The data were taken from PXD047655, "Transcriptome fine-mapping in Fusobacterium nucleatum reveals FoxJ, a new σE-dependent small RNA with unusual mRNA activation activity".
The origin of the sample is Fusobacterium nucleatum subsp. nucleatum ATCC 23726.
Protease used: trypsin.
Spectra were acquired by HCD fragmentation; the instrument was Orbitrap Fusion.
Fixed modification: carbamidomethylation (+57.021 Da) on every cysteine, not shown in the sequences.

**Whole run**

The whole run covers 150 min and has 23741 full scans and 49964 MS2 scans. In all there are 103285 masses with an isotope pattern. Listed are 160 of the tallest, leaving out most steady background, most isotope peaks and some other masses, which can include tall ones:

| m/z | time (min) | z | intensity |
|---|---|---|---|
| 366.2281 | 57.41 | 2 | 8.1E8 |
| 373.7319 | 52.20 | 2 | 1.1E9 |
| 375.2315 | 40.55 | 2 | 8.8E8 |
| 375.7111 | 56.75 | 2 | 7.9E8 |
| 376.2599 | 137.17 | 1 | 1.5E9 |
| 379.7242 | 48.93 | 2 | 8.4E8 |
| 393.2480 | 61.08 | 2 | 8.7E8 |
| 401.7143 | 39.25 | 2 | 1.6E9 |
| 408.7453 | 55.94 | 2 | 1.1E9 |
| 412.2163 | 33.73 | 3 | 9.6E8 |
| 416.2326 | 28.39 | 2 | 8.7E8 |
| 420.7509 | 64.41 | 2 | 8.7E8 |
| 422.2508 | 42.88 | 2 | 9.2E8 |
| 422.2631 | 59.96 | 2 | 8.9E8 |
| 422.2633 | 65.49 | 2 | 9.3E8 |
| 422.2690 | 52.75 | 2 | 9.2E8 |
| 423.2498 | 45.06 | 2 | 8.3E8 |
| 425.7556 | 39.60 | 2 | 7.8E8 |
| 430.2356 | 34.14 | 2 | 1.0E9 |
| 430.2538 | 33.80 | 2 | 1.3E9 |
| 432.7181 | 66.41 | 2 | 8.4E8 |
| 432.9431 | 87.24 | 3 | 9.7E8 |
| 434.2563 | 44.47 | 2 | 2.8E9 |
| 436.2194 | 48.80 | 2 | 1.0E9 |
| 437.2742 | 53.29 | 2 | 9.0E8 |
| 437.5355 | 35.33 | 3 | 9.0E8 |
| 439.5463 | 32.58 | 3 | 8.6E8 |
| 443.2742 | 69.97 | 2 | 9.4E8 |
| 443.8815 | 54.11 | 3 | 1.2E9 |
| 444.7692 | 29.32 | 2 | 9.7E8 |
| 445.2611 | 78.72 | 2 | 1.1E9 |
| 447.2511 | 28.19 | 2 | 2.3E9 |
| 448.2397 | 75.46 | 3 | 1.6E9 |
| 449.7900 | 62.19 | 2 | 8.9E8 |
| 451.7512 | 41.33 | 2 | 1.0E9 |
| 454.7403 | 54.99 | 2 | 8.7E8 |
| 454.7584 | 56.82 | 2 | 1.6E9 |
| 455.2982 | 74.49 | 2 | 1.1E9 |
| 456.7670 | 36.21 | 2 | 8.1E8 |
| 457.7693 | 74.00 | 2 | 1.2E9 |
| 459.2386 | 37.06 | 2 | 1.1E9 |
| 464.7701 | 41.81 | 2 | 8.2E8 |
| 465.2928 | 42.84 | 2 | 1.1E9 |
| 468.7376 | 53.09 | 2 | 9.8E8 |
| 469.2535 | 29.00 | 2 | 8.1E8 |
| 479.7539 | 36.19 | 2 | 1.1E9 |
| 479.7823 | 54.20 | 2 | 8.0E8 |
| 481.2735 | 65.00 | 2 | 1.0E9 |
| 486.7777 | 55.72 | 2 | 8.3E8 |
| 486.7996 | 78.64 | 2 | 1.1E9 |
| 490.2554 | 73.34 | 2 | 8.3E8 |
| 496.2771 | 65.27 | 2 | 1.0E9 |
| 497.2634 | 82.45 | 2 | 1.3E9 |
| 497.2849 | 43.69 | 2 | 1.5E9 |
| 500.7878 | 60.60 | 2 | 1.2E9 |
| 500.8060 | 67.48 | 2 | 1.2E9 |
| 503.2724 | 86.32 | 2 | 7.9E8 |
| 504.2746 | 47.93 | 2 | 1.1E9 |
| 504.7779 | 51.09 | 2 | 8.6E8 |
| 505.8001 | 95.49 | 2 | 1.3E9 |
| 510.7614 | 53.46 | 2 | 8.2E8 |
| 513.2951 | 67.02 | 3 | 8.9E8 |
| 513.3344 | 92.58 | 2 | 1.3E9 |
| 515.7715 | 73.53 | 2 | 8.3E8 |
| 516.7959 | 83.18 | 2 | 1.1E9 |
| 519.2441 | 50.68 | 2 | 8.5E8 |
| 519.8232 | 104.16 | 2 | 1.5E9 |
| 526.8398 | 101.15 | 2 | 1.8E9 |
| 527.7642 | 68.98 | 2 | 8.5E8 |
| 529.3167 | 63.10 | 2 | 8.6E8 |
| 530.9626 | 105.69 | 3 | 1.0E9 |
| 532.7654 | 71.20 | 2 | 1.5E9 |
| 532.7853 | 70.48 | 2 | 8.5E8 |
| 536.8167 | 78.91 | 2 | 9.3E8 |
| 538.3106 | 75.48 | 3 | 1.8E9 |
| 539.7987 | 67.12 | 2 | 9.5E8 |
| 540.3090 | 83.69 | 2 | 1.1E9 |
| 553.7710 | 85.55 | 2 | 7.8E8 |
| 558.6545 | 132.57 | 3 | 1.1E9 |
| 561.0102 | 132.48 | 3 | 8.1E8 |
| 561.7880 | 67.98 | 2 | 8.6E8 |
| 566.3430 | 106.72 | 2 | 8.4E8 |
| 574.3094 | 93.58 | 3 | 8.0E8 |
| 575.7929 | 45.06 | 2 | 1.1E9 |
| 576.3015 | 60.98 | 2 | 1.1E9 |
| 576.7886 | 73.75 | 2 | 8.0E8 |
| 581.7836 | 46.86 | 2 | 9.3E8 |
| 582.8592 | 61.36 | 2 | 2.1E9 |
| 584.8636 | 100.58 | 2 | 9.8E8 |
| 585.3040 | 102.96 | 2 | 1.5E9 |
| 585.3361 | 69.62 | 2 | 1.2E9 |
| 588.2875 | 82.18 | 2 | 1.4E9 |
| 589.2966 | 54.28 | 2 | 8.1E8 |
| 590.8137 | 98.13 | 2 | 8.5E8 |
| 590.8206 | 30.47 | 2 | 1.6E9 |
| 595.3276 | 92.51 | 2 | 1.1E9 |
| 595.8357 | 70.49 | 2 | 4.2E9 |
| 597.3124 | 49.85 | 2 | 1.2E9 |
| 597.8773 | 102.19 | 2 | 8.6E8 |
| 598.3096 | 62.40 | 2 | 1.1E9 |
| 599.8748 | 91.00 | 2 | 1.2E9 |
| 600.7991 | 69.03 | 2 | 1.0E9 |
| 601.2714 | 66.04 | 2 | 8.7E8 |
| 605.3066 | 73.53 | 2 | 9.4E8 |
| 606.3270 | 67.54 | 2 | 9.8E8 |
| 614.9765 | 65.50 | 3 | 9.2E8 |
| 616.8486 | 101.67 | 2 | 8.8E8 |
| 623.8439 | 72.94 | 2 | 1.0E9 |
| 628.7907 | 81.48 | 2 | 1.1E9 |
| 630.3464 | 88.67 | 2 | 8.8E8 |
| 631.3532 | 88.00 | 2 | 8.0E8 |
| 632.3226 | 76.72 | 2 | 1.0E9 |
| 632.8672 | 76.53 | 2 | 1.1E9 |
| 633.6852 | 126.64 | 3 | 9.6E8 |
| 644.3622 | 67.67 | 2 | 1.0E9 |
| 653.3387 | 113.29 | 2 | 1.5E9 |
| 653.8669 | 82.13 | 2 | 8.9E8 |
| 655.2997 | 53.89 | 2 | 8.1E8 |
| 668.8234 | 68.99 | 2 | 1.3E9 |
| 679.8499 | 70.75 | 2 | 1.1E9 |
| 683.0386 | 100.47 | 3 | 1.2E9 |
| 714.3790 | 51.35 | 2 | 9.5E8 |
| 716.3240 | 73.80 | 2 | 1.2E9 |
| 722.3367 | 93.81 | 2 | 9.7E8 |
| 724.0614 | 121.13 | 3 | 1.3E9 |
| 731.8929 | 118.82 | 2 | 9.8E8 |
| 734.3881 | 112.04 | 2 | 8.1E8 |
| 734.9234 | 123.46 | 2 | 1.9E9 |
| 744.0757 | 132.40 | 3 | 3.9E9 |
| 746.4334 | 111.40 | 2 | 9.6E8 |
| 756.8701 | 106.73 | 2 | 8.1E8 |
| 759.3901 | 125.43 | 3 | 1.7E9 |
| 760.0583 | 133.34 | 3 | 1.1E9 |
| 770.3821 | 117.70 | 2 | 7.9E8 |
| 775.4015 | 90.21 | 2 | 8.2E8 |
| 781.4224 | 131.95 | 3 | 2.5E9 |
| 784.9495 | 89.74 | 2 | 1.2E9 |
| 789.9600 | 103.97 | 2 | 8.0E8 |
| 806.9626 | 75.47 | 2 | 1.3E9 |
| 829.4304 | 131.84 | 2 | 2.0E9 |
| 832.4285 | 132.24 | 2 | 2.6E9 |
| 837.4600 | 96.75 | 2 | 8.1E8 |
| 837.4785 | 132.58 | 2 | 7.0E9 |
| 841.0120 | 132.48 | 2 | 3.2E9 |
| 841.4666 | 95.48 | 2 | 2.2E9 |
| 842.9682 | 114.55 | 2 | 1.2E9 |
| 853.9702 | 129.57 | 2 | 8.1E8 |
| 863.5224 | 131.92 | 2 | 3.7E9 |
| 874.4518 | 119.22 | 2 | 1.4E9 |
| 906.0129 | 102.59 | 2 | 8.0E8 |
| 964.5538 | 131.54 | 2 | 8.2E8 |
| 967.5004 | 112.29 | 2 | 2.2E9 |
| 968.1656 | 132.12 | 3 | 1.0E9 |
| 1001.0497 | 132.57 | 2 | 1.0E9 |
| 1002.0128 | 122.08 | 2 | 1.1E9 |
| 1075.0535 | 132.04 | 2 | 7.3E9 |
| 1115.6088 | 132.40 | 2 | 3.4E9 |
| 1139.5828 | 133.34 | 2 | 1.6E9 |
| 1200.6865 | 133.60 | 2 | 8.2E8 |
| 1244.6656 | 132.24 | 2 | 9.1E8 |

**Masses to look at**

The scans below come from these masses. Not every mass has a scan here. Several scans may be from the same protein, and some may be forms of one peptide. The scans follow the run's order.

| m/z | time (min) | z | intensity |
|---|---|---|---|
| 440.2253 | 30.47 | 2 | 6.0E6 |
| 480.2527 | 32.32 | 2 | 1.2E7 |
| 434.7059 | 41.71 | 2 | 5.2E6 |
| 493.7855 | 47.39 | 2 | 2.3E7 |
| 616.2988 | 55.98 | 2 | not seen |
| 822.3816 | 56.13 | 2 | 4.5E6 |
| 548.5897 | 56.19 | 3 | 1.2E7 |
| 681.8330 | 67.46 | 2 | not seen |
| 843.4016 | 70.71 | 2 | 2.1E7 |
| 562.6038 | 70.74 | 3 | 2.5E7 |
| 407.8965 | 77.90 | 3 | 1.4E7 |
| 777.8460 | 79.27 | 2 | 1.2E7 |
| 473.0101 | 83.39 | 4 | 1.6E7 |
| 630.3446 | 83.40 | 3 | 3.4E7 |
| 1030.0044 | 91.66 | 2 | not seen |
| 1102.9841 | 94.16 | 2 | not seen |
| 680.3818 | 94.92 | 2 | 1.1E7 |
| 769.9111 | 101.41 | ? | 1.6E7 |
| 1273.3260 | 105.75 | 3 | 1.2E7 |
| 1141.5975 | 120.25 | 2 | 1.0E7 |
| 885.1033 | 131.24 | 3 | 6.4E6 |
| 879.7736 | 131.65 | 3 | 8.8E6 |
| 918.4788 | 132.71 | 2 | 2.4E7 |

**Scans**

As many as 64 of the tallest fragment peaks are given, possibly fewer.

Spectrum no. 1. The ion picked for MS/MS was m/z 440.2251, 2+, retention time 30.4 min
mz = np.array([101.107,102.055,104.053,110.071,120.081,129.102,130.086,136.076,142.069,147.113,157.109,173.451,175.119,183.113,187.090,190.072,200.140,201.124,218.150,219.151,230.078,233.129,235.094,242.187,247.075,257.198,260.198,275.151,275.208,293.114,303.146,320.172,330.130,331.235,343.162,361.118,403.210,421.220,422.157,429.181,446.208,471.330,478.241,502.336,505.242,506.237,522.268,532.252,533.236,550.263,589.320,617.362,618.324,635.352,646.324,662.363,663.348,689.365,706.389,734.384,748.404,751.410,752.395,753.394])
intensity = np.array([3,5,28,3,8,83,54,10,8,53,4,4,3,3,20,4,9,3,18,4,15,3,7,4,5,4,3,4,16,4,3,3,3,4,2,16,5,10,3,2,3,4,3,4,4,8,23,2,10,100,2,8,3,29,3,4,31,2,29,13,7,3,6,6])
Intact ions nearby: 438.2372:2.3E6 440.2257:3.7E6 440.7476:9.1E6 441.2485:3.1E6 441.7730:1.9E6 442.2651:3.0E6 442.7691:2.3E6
Sequence: MMDNIKK (very strong)
From: TIGR00370 family protein (HMPREF0397_1182, D5RD97)
Matched peaks:
* 101.107 = immonium K
* 104.053 = immonium M
* 129.102 = y_1-H2O
* 130.086 = y_1-NH3
* 147.113 = y_1
* 235.094 = a_2
* 257.198 = y_2-H2O
* 275.208 = y_2
* 343.162 = internal DNI
* 361.118 = internal MDN
* 502.336 = y_4
* 617.362 = y_5
* 748.404 = y_6
Another precursor seems to contribute: RYTELAK (2+), giving y_2 218.150, b_2 320.172, y_3 331.235, b_3 421.220, b_4 550.263, b_5 663.348, b_6 734.384

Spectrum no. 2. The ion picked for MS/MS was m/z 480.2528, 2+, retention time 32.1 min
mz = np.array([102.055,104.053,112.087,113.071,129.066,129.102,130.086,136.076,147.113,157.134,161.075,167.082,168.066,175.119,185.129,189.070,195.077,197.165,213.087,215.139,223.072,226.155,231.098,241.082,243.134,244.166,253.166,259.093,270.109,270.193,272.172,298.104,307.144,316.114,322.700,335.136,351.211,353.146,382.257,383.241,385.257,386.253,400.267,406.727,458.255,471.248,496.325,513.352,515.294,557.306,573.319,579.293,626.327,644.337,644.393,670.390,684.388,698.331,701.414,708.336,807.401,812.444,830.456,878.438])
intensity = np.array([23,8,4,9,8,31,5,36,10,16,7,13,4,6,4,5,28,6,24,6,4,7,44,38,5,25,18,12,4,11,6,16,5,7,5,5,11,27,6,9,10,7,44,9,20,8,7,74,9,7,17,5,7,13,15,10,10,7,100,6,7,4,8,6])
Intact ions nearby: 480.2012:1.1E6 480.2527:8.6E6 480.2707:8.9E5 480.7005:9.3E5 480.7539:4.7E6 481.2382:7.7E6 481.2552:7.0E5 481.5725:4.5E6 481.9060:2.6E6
Sequence: EEGMIRPK (very strong)
From: Cysteine--tRNA ligase (cysS, Q8RIK9)
Matched peaks:
* 102.055 = a_1
* 104.053 = immonium M
* 112.087 = immonium R-NH3
* 129.102 = y_1-H2O
* 130.086 = y_1-NH3
* 147.113 = y_1
* 161.075 = internal GM-CO
* 189.070 = internal GM
* 226.155 = y_2-H2O
* 231.098 = a_2
* 241.082 = b_2-H2O
* 244.166 = y_2
* 259.093 = b_2
* 270.193 = internal IR
* 298.104 = b_3-H2O
* 316.114 = b_3
* 322.700 = y_5^2
* 351.211 = y_6^2
* 382.257 = y_3-H2O
* 383.241 = y_3-NH3
* 400.267 = y_3
* 406.727 = y_7-H2O^2
* 458.255 = internal GMIR
* 471.248 = prec-H2O^2
* 496.325 = y_4-NH3
* 513.352 = y_4
* 644.393 = y_5
* 684.388 = y_6-NH3
* 698.331 = b_6-H2O
* 701.414 = y_6
* 812.444 = y_7-H2O
* 830.456 = y_7

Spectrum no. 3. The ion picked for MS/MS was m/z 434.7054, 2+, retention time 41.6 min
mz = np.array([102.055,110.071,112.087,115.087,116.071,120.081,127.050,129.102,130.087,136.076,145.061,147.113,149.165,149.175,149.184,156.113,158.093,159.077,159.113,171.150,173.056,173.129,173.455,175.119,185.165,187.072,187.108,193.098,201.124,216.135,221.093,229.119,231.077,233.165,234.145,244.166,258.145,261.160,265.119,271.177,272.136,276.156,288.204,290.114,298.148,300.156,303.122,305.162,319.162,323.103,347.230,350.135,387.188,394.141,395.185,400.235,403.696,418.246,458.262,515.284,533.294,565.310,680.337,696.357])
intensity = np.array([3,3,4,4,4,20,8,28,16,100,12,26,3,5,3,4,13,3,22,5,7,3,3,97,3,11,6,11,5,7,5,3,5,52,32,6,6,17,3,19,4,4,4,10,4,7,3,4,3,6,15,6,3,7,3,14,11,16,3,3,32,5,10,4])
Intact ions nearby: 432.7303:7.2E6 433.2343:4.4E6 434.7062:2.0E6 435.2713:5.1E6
Sequence: DGYGELSK (very strong)
From: Cysteine--tRNA ligase (cysS, Q8RIK9)
Matched peaks:
* 102.055 = immonium E
* 129.102 = y_1-H2O
* 130.087 = y_1-NH3
* 136.076 = immonium Y
* 145.061 = a_2
* 147.113 = y_1
* 173.056 = b_2
* 216.135 = y_2-H2O
* 234.145 = y_2
* 258.145 = y_5-H2O^2
* 300.156 = internal GEL
* 347.230 = y_3
* 350.135 = internal YGE
* 387.188 = internal GELS
* 458.262 = y_4-H2O
* 515.284 = y_5-H2O
* 533.294 = y_5
* 696.357 = y_6

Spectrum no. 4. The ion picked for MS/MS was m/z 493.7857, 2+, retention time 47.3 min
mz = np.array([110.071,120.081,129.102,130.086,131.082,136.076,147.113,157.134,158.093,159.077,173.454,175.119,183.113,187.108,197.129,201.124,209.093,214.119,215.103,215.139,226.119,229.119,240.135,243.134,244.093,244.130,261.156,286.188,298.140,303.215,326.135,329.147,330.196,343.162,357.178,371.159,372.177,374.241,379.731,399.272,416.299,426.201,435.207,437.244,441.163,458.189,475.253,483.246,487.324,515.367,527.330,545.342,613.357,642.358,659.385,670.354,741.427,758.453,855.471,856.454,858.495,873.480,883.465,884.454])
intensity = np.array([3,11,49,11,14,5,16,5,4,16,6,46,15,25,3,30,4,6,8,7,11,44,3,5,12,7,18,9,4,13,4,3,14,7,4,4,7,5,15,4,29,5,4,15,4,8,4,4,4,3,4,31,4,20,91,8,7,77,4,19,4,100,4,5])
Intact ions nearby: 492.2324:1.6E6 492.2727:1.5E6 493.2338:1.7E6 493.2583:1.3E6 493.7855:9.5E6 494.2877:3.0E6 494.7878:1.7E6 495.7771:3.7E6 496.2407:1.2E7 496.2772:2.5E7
Sequence: IDVNEIKR (very strong)
From: Cysteine--tRNA ligase (cysS, Q8RIK9)
Matched peaks:
* 158.093 = y_1-NH3
* 175.119 = y_1
* 187.108 = internal DV-CO
* 201.124 = a_2
* 214.119 = internal VN
* 215.103 = internal DV
* 215.139 = internal EI-CO
* 229.119 = b_2
* 243.134 = internal EI
* 244.093 = internal NE
* 286.188 = y_2-NH3
* 303.215 = y_2
* 329.147 = internal DVN
* 330.196 = y_5^2
* 343.162 = internal VNE
* 357.178 = internal NEI
* 379.731 = y_6^2
* 399.272 = y_3-NH3
* 416.299 = y_3
* 437.244 = y_7^2
* 458.189 = internal DVNE
* 527.330 = y_4-H2O
* 545.342 = y_4
* 642.358 = y_5-NH3
* 659.385 = y_5
* 741.427 = y_6-NH3
* 758.453 = y_6
* 855.471 = y_7-H2O
* 856.454 = y_7-NH3
* 873.480 = y_7
Another precursor seems to contribute: KEELLLNK (2+), giving y_1 147.113, y_2 261.156, y_3 374.241, y_4 487.324, b_5 613.357, y_7 858.495

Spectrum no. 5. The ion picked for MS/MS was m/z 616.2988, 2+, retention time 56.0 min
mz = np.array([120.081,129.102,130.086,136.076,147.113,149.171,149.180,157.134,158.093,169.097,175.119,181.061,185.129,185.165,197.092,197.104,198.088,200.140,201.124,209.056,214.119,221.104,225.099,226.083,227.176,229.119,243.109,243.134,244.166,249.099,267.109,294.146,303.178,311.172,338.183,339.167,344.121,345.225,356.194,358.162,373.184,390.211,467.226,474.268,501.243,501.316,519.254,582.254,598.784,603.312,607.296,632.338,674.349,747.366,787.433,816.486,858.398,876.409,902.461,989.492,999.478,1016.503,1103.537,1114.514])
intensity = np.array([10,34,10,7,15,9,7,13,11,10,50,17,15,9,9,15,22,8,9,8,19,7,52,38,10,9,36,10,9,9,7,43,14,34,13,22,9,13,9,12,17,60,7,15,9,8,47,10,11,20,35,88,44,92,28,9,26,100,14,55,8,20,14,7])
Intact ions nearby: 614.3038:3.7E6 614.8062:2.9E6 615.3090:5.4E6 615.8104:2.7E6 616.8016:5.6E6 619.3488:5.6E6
Sequence: QNIEDLESGAR (very strong)
From: Cysteine--tRNA ligase (cysS, Q8RIK9)
Matched peaks:
* 158.093 = y_1-NH3
* 175.119 = y_1
* 201.124 = internal DL-CO
* 225.099 = b_2-H2O
* 226.083 = b_2-NH3
* 229.119 = internal DL
* 243.109 = b_2
* 243.134 = internal IE
* 303.178 = y_3
* 338.183 = b_3-H2O
* 339.167 = b_3-NH3
* 356.194 = b_3
* 358.162 = internal IED
* 373.184 = y_4-NH3
* 390.211 = y_4
* 467.226 = b_4-H2O
* 501.243 = y_5-H2O
* 519.254 = y_5
* 582.254 = b_5-H2O
* 607.296 = prec-H2O^2
* 632.338 = y_6
* 747.366 = y_7
* 858.398 = y_8-H2O
* 876.409 = y_8
* 989.492 = y_9
* 1103.537 = y_10

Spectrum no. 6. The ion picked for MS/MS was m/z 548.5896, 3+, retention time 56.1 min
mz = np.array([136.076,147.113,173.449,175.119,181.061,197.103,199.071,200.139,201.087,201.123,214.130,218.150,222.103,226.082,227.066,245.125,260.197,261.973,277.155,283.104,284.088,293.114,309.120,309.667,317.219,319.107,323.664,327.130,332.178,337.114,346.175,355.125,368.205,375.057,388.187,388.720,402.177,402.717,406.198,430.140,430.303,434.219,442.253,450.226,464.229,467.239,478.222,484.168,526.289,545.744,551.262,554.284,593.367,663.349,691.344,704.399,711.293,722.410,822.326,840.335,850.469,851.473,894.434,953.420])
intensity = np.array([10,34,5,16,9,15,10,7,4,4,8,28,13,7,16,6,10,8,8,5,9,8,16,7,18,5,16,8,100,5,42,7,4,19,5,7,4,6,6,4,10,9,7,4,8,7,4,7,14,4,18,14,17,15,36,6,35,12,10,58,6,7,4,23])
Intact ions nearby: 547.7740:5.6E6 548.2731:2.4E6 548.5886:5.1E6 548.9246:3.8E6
Sequence: GRPGWHIECSAMSR (very strong)
From: Cysteine--tRNA ligase (cysS, Q8RIK9)
Matched peaks:
* 175.119 = y_1
* 197.103 = b_2-NH3
* 214.130 = b_2
* 245.125 = y_2-NH3
* 319.107 = internal CSA
* 346.175 = b_6^2
* 368.205 = b_4
* 402.717 = b_7^2
* 464.229 = y_4
* 467.239 = b_8^2
* 478.222 = internal PGWH
* 526.289 = a_5
* 545.744 = y_9^2
* 551.262 = y_5
* 554.284 = b_5
* 663.349 = a_6
* 691.344 = b_6
* 711.293 = y_6
* 822.326 = y_7-H2O
* 840.335 = y_7
* 953.420 = y_8
Another precursor seems to contribute: ENGAEYLVAK (2+), giving y_1 147.113, y_2 218.150, y_3 317.219, y_4 430.303, y_5 593.367, y_6 722.410, y_8 850.469

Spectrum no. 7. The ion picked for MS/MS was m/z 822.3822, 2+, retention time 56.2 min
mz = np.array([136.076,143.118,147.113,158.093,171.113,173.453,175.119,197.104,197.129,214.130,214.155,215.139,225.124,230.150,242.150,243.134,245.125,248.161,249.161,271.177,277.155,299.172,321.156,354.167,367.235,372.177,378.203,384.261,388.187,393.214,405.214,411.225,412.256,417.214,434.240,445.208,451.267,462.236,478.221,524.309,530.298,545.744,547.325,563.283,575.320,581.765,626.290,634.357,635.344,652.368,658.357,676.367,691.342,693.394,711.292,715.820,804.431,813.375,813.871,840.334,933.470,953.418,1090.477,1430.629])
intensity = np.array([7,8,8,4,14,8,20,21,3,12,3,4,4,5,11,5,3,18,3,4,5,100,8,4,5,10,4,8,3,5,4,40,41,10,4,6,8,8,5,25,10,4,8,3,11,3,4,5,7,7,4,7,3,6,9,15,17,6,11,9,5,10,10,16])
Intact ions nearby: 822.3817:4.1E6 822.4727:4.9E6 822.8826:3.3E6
The same neutral mass as scan 6, in a different charge state and at about the same time. The peaks in common include that scan's b_2, b_6, y_1, y_6, y_7, y_8 and y_9^2.
Sequence: GRPGWHIECSAMSR (very strong)
From: Cysteine--tRNA ligase (cysS, Q8RIK9)
Matched peaks:
* 158.093 = y_1-NH3
* 175.119 = y_1
* 197.104 = b_2-NH3
* 214.130 = b_2
* 245.125 = y_2-NH3
* 478.221 = internal PGWH
* 545.744 = y_9^2
* 581.765 = b_10-H2O^2
* 626.290 = b_11^2
* 691.342 = b_6
* 711.292 = y_6
* 715.820 = y_12^2
* 804.431 = b_7
* 813.375 = prec-H2O^2
* 813.871 = prec-NH3^2
* 840.334 = y_7
* 933.470 = b_8
* 953.418 = y_8
* 1090.477 = y_9
* 1430.629 = y_12

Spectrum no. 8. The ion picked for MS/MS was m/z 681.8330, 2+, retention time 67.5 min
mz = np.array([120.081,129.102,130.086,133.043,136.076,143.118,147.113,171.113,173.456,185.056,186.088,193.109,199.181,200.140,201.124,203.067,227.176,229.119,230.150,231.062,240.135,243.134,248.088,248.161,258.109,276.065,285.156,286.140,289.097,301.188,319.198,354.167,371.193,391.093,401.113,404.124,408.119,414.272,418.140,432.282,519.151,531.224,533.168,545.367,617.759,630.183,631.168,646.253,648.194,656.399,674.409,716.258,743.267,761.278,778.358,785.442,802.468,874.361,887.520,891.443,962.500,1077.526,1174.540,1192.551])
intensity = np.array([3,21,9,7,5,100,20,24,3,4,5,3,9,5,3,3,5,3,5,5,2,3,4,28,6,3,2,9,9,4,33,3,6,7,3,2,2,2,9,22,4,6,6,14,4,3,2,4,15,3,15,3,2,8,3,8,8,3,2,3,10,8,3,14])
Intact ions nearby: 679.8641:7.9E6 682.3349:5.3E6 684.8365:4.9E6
Sequence: GIDDCQELLATK (very strong)
From: Cysteine--tRNA ligase (cysS, Q8RIK9)
Matched peaks:
* 129.102 = y_1-H2O
* 130.086 = y_1-NH3
* 133.043 = immonium C(cam)
* 143.118 = a_2
* 147.113 = y_1
* 171.113 = b_2
* 199.181 = internal LL-CO
* 201.124 = internal ID-CO
* 203.067 = internal DD-CO
* 227.176 = internal LL
* 229.119 = internal ID
* 230.150 = y_2-H2O
* 231.062 = internal DD
* 243.134 = internal EL
* 248.161 = y_2
* 258.109 = internal QE
* 276.065 = internal DC
* 286.140 = b_3
* 289.097 = internal CQ
* 301.188 = y_3-H2O
* 319.198 = y_3
* 371.193 = internal QEL
* 391.093 = internal DDC
* 404.124 = internal DCQ
* 414.272 = y_4-H2O
* 418.140 = internal CQE
* 432.282 = y_4
* 519.151 = internal DDCQ
* 531.224 = internal CQEL
* 533.168 = internal DCQE
* 545.367 = y_5
* 656.399 = y_6-H2O
* 674.409 = y_6
* 785.442 = y_7-NH3
* 802.468 = y_7
* 962.500 = y_8
* 1077.526 = y_9
* 1174.540 = y_10-H2O
* 1192.551 = y_10

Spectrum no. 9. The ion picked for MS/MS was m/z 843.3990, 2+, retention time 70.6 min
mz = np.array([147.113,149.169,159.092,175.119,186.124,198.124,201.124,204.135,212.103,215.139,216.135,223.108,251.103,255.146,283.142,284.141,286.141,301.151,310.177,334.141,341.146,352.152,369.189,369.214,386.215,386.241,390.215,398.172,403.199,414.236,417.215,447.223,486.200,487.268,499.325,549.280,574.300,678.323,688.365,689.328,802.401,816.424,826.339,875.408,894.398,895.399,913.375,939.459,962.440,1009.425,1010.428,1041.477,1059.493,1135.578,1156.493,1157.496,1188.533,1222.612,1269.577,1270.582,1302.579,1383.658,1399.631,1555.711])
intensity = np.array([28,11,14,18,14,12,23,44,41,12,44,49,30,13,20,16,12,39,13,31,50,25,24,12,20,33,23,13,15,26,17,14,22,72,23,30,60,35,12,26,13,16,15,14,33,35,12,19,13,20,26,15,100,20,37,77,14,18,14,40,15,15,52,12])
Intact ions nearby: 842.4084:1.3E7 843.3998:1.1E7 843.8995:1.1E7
Sequence: ASKPNEPSWDSPWGK (very strong)
From: Cysteine--tRNA ligase (cysS, Q8RIK9)
Matched peaks:
* 147.113 = y_1
* 159.092 = immonium W
* 204.135 = y_2
* 341.146 = internal PNE
* 390.215 = y_3
* 486.200 = internal PSWD
* 487.268 = y_4
* 574.300 = y_5
* 689.328 = y_6
* 875.408 = y_7
* 962.440 = y_8
* 1041.477 = y_9-H2O
* 1059.493 = y_9
* 1188.533 = y_10
* 1302.579 = y_11
* 1399.631 = y_12
Another precursor seems to contribute: KGDIIFDTDEYPNR (2+), giving y_1 175.119, b_2 186.124, b_3 301.151, y_3 386.215, b_4 414.236, y_4 549.280, y_5 678.323, y_7 894.398, y_8 1009.425, y_9 1156.493, y_10 1269.577

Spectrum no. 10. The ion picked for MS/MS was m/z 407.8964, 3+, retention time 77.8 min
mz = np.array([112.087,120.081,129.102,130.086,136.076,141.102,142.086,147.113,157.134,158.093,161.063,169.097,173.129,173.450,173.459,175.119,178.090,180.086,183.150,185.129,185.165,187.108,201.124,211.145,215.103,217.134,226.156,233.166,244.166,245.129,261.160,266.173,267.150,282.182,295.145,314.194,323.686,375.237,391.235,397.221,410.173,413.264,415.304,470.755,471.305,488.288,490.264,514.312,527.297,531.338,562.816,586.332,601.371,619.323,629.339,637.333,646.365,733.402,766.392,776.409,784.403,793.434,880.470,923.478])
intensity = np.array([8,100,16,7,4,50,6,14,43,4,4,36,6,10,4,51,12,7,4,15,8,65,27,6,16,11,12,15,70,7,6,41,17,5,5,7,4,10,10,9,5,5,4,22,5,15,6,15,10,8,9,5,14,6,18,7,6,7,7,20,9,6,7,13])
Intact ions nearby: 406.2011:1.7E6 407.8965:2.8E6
Sequence: PAIFFDTVRR (very strong)
From: Cysteine--tRNA ligase (cysS, Q8RIK9)
Matched peaks:
* 112.087 = immonium R-NH3
* 120.081 = immonium F
* 141.102 = a_2
* 157.134 = internal AI-CO
* 158.093 = y_1-NH3
* 169.097 = b_2
* 173.129 = internal TV-CO
* 175.119 = y_1
* 185.129 = internal AI
* 201.124 = internal TV
* 233.166 = internal IF-CO
* 261.160 = internal IF
* 266.173 = y_4^2
* 267.150 = internal FF-CO
* 282.182 = b_3
* 295.145 = internal FF
* 314.194 = y_2-NH3
* 323.686 = y_5^2
* 397.221 = y_6^2
* 410.173 = internal FFD
* 413.264 = y_3-NH3
* 470.755 = y_7^2
* 514.312 = y_4-NH3
* 527.297 = y_8^2
* 531.338 = y_4
* 562.816 = y_9^2
* 629.339 = y_5-NH3
* 646.365 = y_5
* 776.409 = y_6-NH3
* 793.434 = y_6
* 923.478 = y_7-NH3

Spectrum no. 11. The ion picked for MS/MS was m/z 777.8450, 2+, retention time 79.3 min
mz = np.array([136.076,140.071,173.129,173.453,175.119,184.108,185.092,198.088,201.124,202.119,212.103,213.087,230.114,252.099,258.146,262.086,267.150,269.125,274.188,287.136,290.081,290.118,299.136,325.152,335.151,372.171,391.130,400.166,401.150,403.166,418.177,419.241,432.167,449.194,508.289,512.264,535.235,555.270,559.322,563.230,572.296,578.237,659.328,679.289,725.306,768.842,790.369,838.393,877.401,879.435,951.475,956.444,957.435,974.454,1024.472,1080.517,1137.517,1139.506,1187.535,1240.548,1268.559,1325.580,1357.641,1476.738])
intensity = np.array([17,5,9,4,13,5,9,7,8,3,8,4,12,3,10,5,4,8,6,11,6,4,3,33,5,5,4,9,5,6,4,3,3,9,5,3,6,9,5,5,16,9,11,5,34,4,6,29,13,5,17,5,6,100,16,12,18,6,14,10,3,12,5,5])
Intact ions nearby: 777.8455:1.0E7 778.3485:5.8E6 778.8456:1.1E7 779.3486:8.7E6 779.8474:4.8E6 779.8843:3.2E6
Sequence: QTGMYPSMSPGGWR (very strong)
From: TIGR00370 family protein (HMPREF0397_1182, D5RD97)
Matched peaks:
* 136.076 = immonium Y
* 175.119 = y_1
* 185.092 = internal PS
* 202.119 = a_2
* 212.103 = b_2-H2O
* 213.087 = b_2-NH3
* 230.114 = b_2
* 269.125 = b_3-H2O
* 287.136 = b_3
* 290.118 = internal TGM
* 299.136 = internal SPGG
* 400.166 = b_4-H2O
* 401.150 = b_4-NH3
* 403.166 = internal PSMS
* 418.177 = b_4
* 555.270 = y_5-NH3
* 563.230 = b_5-H2O
* 572.296 = y_5
* 659.328 = y_6
* 768.842 = prec-H2O^2
* 790.369 = y_7
* 877.401 = y_8
* 956.444 = y_9-H2O
* 957.435 = y_9-NH3
* 974.454 = y_9
* 1137.517 = y_10
* 1268.559 = y_11
* 1325.580 = y_12

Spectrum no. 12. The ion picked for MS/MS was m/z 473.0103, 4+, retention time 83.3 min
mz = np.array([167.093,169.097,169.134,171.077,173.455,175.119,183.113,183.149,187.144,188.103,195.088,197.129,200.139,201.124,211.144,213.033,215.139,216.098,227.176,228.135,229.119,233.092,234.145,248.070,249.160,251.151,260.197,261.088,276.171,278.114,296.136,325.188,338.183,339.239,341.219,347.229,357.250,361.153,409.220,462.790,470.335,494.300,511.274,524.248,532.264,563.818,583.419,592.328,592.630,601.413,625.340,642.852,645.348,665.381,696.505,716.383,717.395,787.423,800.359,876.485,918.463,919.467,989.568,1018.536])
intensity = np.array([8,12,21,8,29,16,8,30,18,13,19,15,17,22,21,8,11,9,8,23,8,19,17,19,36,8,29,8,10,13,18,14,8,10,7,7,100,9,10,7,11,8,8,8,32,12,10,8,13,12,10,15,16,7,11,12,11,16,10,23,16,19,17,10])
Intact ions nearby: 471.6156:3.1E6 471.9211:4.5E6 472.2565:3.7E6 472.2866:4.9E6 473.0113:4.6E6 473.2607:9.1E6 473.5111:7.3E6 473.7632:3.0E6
Sequence: IYNTLTGHLDEFKPLK (strong)
From: Cysteine--tRNA ligase (cysS, Q8RIK9)
Matched peaks:
* 249.160 = a_2
* 260.197 = y_2
* 296.136 = internal TGH
* 339.239 = y_3-H2O
* 357.250 = y_3
* 409.220 = internal LTGH
* 563.818 = y_9^2
* 592.328 = y_10^2
* 642.852 = y_11^2
* 876.485 = y_7
* 989.568 = y_8
Another precursor seems to contribute: APVQVMAALGHYR (3+), giving b_2 169.097, y_1 175.119, y_2 338.183, y_4 532.264, y_5 645.348, y_6 716.383, y_7 787.423, y_8 918.463

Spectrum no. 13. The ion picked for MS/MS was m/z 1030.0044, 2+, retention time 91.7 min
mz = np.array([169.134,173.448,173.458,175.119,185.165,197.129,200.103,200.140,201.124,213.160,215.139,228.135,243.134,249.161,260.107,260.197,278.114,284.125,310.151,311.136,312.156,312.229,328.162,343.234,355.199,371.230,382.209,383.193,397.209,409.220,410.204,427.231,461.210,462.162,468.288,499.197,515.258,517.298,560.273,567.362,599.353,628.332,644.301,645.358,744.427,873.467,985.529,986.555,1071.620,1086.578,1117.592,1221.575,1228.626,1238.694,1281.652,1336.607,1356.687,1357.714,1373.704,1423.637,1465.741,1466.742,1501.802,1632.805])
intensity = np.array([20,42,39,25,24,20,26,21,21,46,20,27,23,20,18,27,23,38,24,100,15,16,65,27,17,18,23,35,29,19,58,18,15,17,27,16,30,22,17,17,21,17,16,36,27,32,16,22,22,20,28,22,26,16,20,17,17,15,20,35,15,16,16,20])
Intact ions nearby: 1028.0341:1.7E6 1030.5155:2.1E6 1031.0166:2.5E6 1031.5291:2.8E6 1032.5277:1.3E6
Sequence: YNDSIIEAEDKLDLYEK via the M+1 peak (weak)
From: Na/Pi-cotransporter II-like protein (HMPREF0397_2110, D5RFX5), if the peptide is right
Matched peaks:
* 260.107 = b_2-H2O
* 278.114 = b_2
* 462.162 = b_4-H2O
* 1465.741 = y_12
* 1466.742 = y_12+i

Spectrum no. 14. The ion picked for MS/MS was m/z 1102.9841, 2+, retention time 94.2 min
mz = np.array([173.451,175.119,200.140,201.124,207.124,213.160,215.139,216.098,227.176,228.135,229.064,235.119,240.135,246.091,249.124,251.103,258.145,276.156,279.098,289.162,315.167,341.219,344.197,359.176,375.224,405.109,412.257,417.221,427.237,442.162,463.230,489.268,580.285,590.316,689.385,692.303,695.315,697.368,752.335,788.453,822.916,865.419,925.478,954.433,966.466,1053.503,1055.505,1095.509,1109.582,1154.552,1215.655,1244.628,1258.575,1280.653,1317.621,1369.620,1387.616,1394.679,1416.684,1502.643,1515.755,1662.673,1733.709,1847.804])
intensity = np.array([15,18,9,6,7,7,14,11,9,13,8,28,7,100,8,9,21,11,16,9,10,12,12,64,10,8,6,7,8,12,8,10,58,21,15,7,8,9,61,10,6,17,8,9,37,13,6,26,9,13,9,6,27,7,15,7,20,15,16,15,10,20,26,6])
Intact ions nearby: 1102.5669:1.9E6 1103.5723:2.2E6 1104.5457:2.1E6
Sequence: MNLLACDEYETIGDYQNR (very strong)
From: Na/Pi-cotransporter II-like protein (HMPREF0397_2110, D5RFX5)
Matched peaks:
* 175.119 = y_1
* 200.140 = internal NL-CO
* 227.176 = internal LL
* 228.135 = internal NL
* 229.064 = b_2-NH3
* 246.091 = b_2
* 251.103 = internal DY-CO
* 279.098 = internal DY
* 289.162 = y_2
* 341.219 = internal NLL
* 359.176 = b_3
* 405.109 = internal CDE
* 412.257 = internal NLLA
* 417.221 = y_3
* 580.285 = y_4
* 695.315 = y_5
* 752.335 = y_6
* 865.419 = y_7
* 966.466 = y_8
* 1095.509 = y_9
* 1258.575 = y_10
* 1387.616 = y_11
* 1502.643 = y_12
* 1662.673 = y_13
* 1733.709 = y_14
Another precursor seems to contribute: LTFTPHIDGGDYVVVTNVEK (2+), giving b_2 215.139, y_2 276.156, y_3 375.224, y_4 489.268, y_5 590.316, y_6 689.385, b_6 697.368, y_7 788.453, b_8 925.478, b_11 1154.552, b_12 1317.621, y_13 1394.679, b_13 1416.684, b_14 1515.755

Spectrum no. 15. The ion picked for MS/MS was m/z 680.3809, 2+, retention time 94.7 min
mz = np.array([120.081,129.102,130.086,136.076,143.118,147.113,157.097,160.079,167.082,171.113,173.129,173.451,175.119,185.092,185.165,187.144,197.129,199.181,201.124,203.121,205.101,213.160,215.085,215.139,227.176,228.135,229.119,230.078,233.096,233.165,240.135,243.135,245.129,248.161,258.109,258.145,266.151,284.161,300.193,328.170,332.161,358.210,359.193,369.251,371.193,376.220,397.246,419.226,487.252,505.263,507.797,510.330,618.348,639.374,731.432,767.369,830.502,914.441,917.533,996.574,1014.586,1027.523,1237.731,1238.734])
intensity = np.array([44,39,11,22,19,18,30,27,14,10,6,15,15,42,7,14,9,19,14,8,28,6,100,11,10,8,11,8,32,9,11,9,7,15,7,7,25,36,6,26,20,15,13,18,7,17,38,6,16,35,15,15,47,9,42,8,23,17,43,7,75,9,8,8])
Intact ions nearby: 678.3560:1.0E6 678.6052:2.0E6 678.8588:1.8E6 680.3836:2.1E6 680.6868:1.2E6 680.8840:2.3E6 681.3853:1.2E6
Sequence: MTLPSVIIEQTK (very strong)
From: Na/Pi-cotransporter II-like protein (HMPREF0397_2110, D5RFX5)
Matched peaks:
* 129.102 = y_1-H2O
* 130.086 = y_1-NH3
* 147.113 = y_1
* 185.165 = internal VI-CO
* 187.144 = internal TL-CO
* 197.129 = internal TL-H2O
* 199.181 = internal II-CO
* 205.101 = a_2
* 213.160 = internal VI
* 215.085 = b_2-H2O
* 215.139 = internal TL
* 227.176 = internal II
* 233.096 = b_2
* 243.135 = internal IE
* 248.161 = y_2
* 258.109 = internal EQ
* 266.151 = internal PSV-H2O
* 284.161 = internal PSV
* 300.193 = internal SVI
* 328.170 = b_3-H2O
* 358.210 = y_3-H2O
* 359.193 = y_3-NH3
* 371.193 = internal IEQ
* 376.220 = y_3
* 397.246 = internal LPSV
* 487.252 = y_4-H2O
* 505.263 = y_4
* 507.797 = y_9^2
* 510.330 = internal PSVII
* 618.348 = y_5
* 639.374 = internal PSVIIE
* 731.432 = y_6
* 830.502 = y_7
* 917.533 = y_8
* 996.574 = y_9-H2O
* 1014.586 = y_9
Another precursor seems to contribute: SPFIFSNFNGTK (2+), giving b_2 185.092, b_3 332.161, y_4 419.226, y_7 767.369, y_8 914.441, y_9 1027.523

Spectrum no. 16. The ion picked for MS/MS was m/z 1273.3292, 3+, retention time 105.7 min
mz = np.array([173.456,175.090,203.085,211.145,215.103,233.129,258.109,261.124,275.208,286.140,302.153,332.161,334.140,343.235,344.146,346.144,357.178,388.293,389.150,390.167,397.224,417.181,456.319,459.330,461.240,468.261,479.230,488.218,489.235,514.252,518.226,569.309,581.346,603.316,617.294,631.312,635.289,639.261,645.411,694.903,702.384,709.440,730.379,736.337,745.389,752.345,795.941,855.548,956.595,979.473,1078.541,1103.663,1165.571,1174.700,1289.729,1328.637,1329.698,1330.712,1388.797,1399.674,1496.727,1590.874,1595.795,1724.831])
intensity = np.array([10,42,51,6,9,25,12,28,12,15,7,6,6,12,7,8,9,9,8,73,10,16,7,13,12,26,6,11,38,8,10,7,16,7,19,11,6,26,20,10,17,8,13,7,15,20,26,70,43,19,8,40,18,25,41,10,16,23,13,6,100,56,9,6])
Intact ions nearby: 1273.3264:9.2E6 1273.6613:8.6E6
Sequence: unassigned

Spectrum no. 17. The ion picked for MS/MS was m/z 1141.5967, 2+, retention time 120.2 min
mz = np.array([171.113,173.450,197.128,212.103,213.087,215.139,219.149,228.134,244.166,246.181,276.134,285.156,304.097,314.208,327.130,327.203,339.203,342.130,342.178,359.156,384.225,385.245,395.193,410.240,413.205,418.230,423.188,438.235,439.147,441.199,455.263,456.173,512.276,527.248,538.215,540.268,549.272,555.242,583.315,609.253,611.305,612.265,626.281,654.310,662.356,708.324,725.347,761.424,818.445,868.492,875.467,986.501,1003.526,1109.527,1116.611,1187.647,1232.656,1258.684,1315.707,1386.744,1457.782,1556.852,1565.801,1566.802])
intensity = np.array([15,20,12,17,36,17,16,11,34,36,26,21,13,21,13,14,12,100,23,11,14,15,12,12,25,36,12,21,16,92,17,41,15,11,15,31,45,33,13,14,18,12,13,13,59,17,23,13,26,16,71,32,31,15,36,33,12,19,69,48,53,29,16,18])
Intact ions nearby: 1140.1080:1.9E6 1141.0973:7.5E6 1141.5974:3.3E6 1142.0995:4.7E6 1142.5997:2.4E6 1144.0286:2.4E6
Sequence: no confident match

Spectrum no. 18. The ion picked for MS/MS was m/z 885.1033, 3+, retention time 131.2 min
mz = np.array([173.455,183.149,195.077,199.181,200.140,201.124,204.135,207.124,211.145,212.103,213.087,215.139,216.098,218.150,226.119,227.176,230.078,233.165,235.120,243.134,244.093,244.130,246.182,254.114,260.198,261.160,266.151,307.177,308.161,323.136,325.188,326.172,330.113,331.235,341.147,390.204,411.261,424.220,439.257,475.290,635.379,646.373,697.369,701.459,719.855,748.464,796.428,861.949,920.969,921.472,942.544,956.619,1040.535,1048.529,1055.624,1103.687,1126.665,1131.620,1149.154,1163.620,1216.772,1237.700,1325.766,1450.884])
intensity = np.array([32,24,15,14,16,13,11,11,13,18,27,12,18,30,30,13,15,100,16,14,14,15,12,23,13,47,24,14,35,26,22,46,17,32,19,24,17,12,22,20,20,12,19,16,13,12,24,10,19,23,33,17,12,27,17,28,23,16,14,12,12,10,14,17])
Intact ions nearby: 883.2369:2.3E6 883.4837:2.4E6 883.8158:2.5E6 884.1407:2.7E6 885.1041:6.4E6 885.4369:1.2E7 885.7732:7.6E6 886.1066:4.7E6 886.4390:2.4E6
Sequence: FIEAM(+15.99)NEDFNTAQALGHIFELVK (strong)
From: Cysteine--tRNA ligase (cysS, Q8RIK9)
Matched peaks:
* 233.165 = a_2
* 246.182 = y_2
* 261.160 = b_2
* 390.204 = b_3
* 635.379 = y_5
* 748.464 = y_6
* 942.544 = y_8
* 1055.624 = y_9
* 1126.665 = y_10
* 1237.700 = y_11-NH3
* 1325.766 = y_12
Another precursor seems to contribute: NDKPDLIYASSPHLFAALGSLILAK (3+), giving y_2 218.150, b_2 230.078, y_3 331.235, y_7 701.459, b_7 796.428, y_10 956.619, y_11 1103.687, y_12 1216.772, y_14 1450.884

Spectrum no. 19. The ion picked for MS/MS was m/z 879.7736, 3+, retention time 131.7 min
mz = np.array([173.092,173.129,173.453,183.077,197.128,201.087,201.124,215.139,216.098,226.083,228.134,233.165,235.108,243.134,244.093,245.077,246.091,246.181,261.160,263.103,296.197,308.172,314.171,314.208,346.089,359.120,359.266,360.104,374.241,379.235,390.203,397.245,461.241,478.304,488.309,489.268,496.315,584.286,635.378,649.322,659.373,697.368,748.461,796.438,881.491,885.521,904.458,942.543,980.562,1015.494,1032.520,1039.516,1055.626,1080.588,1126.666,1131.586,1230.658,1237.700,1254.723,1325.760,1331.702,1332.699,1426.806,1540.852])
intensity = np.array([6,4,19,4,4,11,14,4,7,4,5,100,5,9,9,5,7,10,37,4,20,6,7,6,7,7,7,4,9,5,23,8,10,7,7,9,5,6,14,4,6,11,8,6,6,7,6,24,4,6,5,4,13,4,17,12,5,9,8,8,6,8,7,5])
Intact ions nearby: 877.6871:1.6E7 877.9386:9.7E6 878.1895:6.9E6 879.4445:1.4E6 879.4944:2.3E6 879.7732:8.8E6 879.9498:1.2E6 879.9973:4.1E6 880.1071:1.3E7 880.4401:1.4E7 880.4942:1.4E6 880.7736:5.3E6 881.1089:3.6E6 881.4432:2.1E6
Relative to scan 18, the neutral mass is about 15.99 Da lighter. Shared peaks include scan 18's b_3, y_2, y_5, y_6, y_8, y_9, y_10 and y_12.
Sequence: FIEAMNEDFNTAQALGHIFELVK (very strong)
From: Cysteine--tRNA ligase (cysS, Q8RIK9)
Matched peaks:
* 173.092 = internal TA
* 183.077 = internal EA-H2O
* 201.087 = internal EA
* 215.139 = internal IE-CO
* 216.098 = internal NT
* 226.083 = internal NE-H2O
* 233.165 = a_2
* 235.108 = internal DF-CO
* 243.134 = internal IE
* 244.093 = internal NE
* 245.077 = internal ED
* 246.091 = internal MN
* 246.181 = y_2
* 261.160 = b_2
* 263.103 = internal DF
* 308.172 = internal LGH
* 314.171 = internal IEA
* 359.120 = internal NED
* 359.266 = y_3
* 390.203 = b_3
* 461.241 = b_4
* 488.309 = y_4
* 635.378 = y_5
* 748.461 = y_6
* 885.521 = y_7
* 942.543 = y_8
* 1055.626 = y_9
* 1126.666 = y_10
* 1237.700 = y_11-NH3
* 1254.723 = y_11
* 1325.760 = y_12
* 1426.806 = y_13
* 1540.852 = y_14
Another precursor seems to contribute: ISILTVVQNMAVDGVAK (2+), giving b_2 201.124, b_3 314.208, y_4 374.241, y_5 489.268, y_7 659.373, y_9 904.458, y_10 1032.520, y_11 1131.586, y_12 1230.658, y_13 1331.702

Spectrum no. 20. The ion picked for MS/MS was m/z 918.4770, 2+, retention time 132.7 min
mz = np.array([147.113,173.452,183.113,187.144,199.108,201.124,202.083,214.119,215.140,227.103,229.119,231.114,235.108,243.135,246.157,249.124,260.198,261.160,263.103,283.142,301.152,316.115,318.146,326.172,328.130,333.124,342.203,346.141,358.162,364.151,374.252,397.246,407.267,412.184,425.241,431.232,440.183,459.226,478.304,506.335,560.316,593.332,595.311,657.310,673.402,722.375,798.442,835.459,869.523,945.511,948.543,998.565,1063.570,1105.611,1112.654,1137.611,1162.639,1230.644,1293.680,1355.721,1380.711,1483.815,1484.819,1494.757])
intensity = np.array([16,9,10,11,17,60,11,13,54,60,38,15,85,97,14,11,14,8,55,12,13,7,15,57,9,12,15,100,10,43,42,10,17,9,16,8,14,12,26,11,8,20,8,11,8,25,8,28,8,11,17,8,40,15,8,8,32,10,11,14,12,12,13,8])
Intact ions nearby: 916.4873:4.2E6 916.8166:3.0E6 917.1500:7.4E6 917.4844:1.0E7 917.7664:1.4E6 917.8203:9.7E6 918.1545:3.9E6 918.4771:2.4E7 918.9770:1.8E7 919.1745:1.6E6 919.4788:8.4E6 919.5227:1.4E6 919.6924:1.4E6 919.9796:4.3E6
Sequence: IEVNSMVDIIEDAFLK (very strong)
From: Na/Pi-cotransporter II-like protein (HMPREF0397_2110, D5RFX5)
Matched peaks:
* 147.113 = y_1
* 215.140 = a_2
* 243.135 = b_2
* 260.198 = y_2
* 283.142 = internal VNS-H2O
* 301.152 = internal VNS
* 316.115 = internal EDA
* 333.124 = internal NSM
* 342.203 = b_3
* 358.162 = internal IED
* 407.267 = y_3
* 459.226 = internal MVDI
* 478.304 = y_4
* 593.332 = y_5
* 722.375 = y_6
* 835.459 = y_7
* 948.543 = y_8
* 1063.570 = y_9
* 1162.639 = y_10
* 1293.680 = y_11
* 1380.711 = y_12
* 1494.757 = y_13
Another precursor seems to contribute: DFTIPEVVTSIKEDIELM(+15.99)LADARK (3+), giving b_2 263.103, b_3 364.151, y_3 374.252, y_5 560.316, y_6 673.402

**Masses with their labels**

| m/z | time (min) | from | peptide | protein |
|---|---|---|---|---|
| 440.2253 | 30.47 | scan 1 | MMDNIKK | TIGR00370 family protein (D5RD97) |
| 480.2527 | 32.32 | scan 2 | EEGMIRPK | cysS |
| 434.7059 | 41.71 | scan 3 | DGYGELSK | cysS |
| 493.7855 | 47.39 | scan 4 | IDVNEIKR | cysS |
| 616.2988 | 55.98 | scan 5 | QNIEDLESGAR | cysS |
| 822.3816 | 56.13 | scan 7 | GRPGWHIECSAMSR | cysS |
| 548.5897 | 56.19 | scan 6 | GRPGWHIECSAMSR | cysS |
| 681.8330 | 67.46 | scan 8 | GIDDCQELLATK | cysS |
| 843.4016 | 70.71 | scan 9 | ASKPNEPSWDSPWGK | cysS |
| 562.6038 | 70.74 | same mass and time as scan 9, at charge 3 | ASKPNEPSWDSPWGK | cysS |
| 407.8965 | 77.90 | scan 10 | PAIFFDTVRR | cysS |
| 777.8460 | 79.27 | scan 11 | QTGMYPSMSPGGWR | TIGR00370 family protein (D5RD97) |
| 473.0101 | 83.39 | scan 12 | IYNTLTGHLDEFKPLK | cysS |
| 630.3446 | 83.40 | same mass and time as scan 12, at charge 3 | IYNTLTGHLDEFKPLK | cysS |
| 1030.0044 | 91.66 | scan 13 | YNDSIIEAEDKLDLYEK via the M+1 peak (only a guess) | Na/Pi-cotransporter II-like protein (D5RFX5), if the peptide is right |
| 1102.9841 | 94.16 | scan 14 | MNLLACDEYETIGDYQNR | Na/Pi-cotransporter II-like protein (D5RFX5) |
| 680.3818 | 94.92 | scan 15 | MTLPSVIIEQTK | Na/Pi-cotransporter II-like protein (D5RFX5) |
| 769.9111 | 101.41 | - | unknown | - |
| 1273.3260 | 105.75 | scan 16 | unknown | - |
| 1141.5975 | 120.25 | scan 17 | unknown | - |
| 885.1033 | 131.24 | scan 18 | FIEAM(+15.99)NEDFNTAQALGHIFELVK | cysS |
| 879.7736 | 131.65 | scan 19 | FIEAMNEDFNTAQALGHIFELVK | cysS |
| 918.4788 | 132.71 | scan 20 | IEVNSMVDIIEDAFLK | Na/Pi-cotransporter II-like protein (D5RFX5) |

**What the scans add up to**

- Scans 1 and 11: 2 peptides of TIGR00370 family protein (HMPREF0397_1182, D5RD97). These scans cover residues 41-47 and 181-194 of its 256 residues.
- Scans 2, 3, 4, 5, 6, 7, 8, 9, 10, 12, 18 and 19: 10 peptides of Cysteine--tRNA ligase (cysS, Q8RIK9). These scans cover residues 4-19, 43-52, 107-114, 151-177, 187-215, 337-348 and 355-377 of its 473 residues.
- Scans 14, 15 and 20: 3 peptides of Na/Pi-cotransporter II-like protein (HMPREF0397_2110, D5RFX5). These scans cover residues 332-359 and 413-430 of its 539 residues. Scan 13 may belong here too.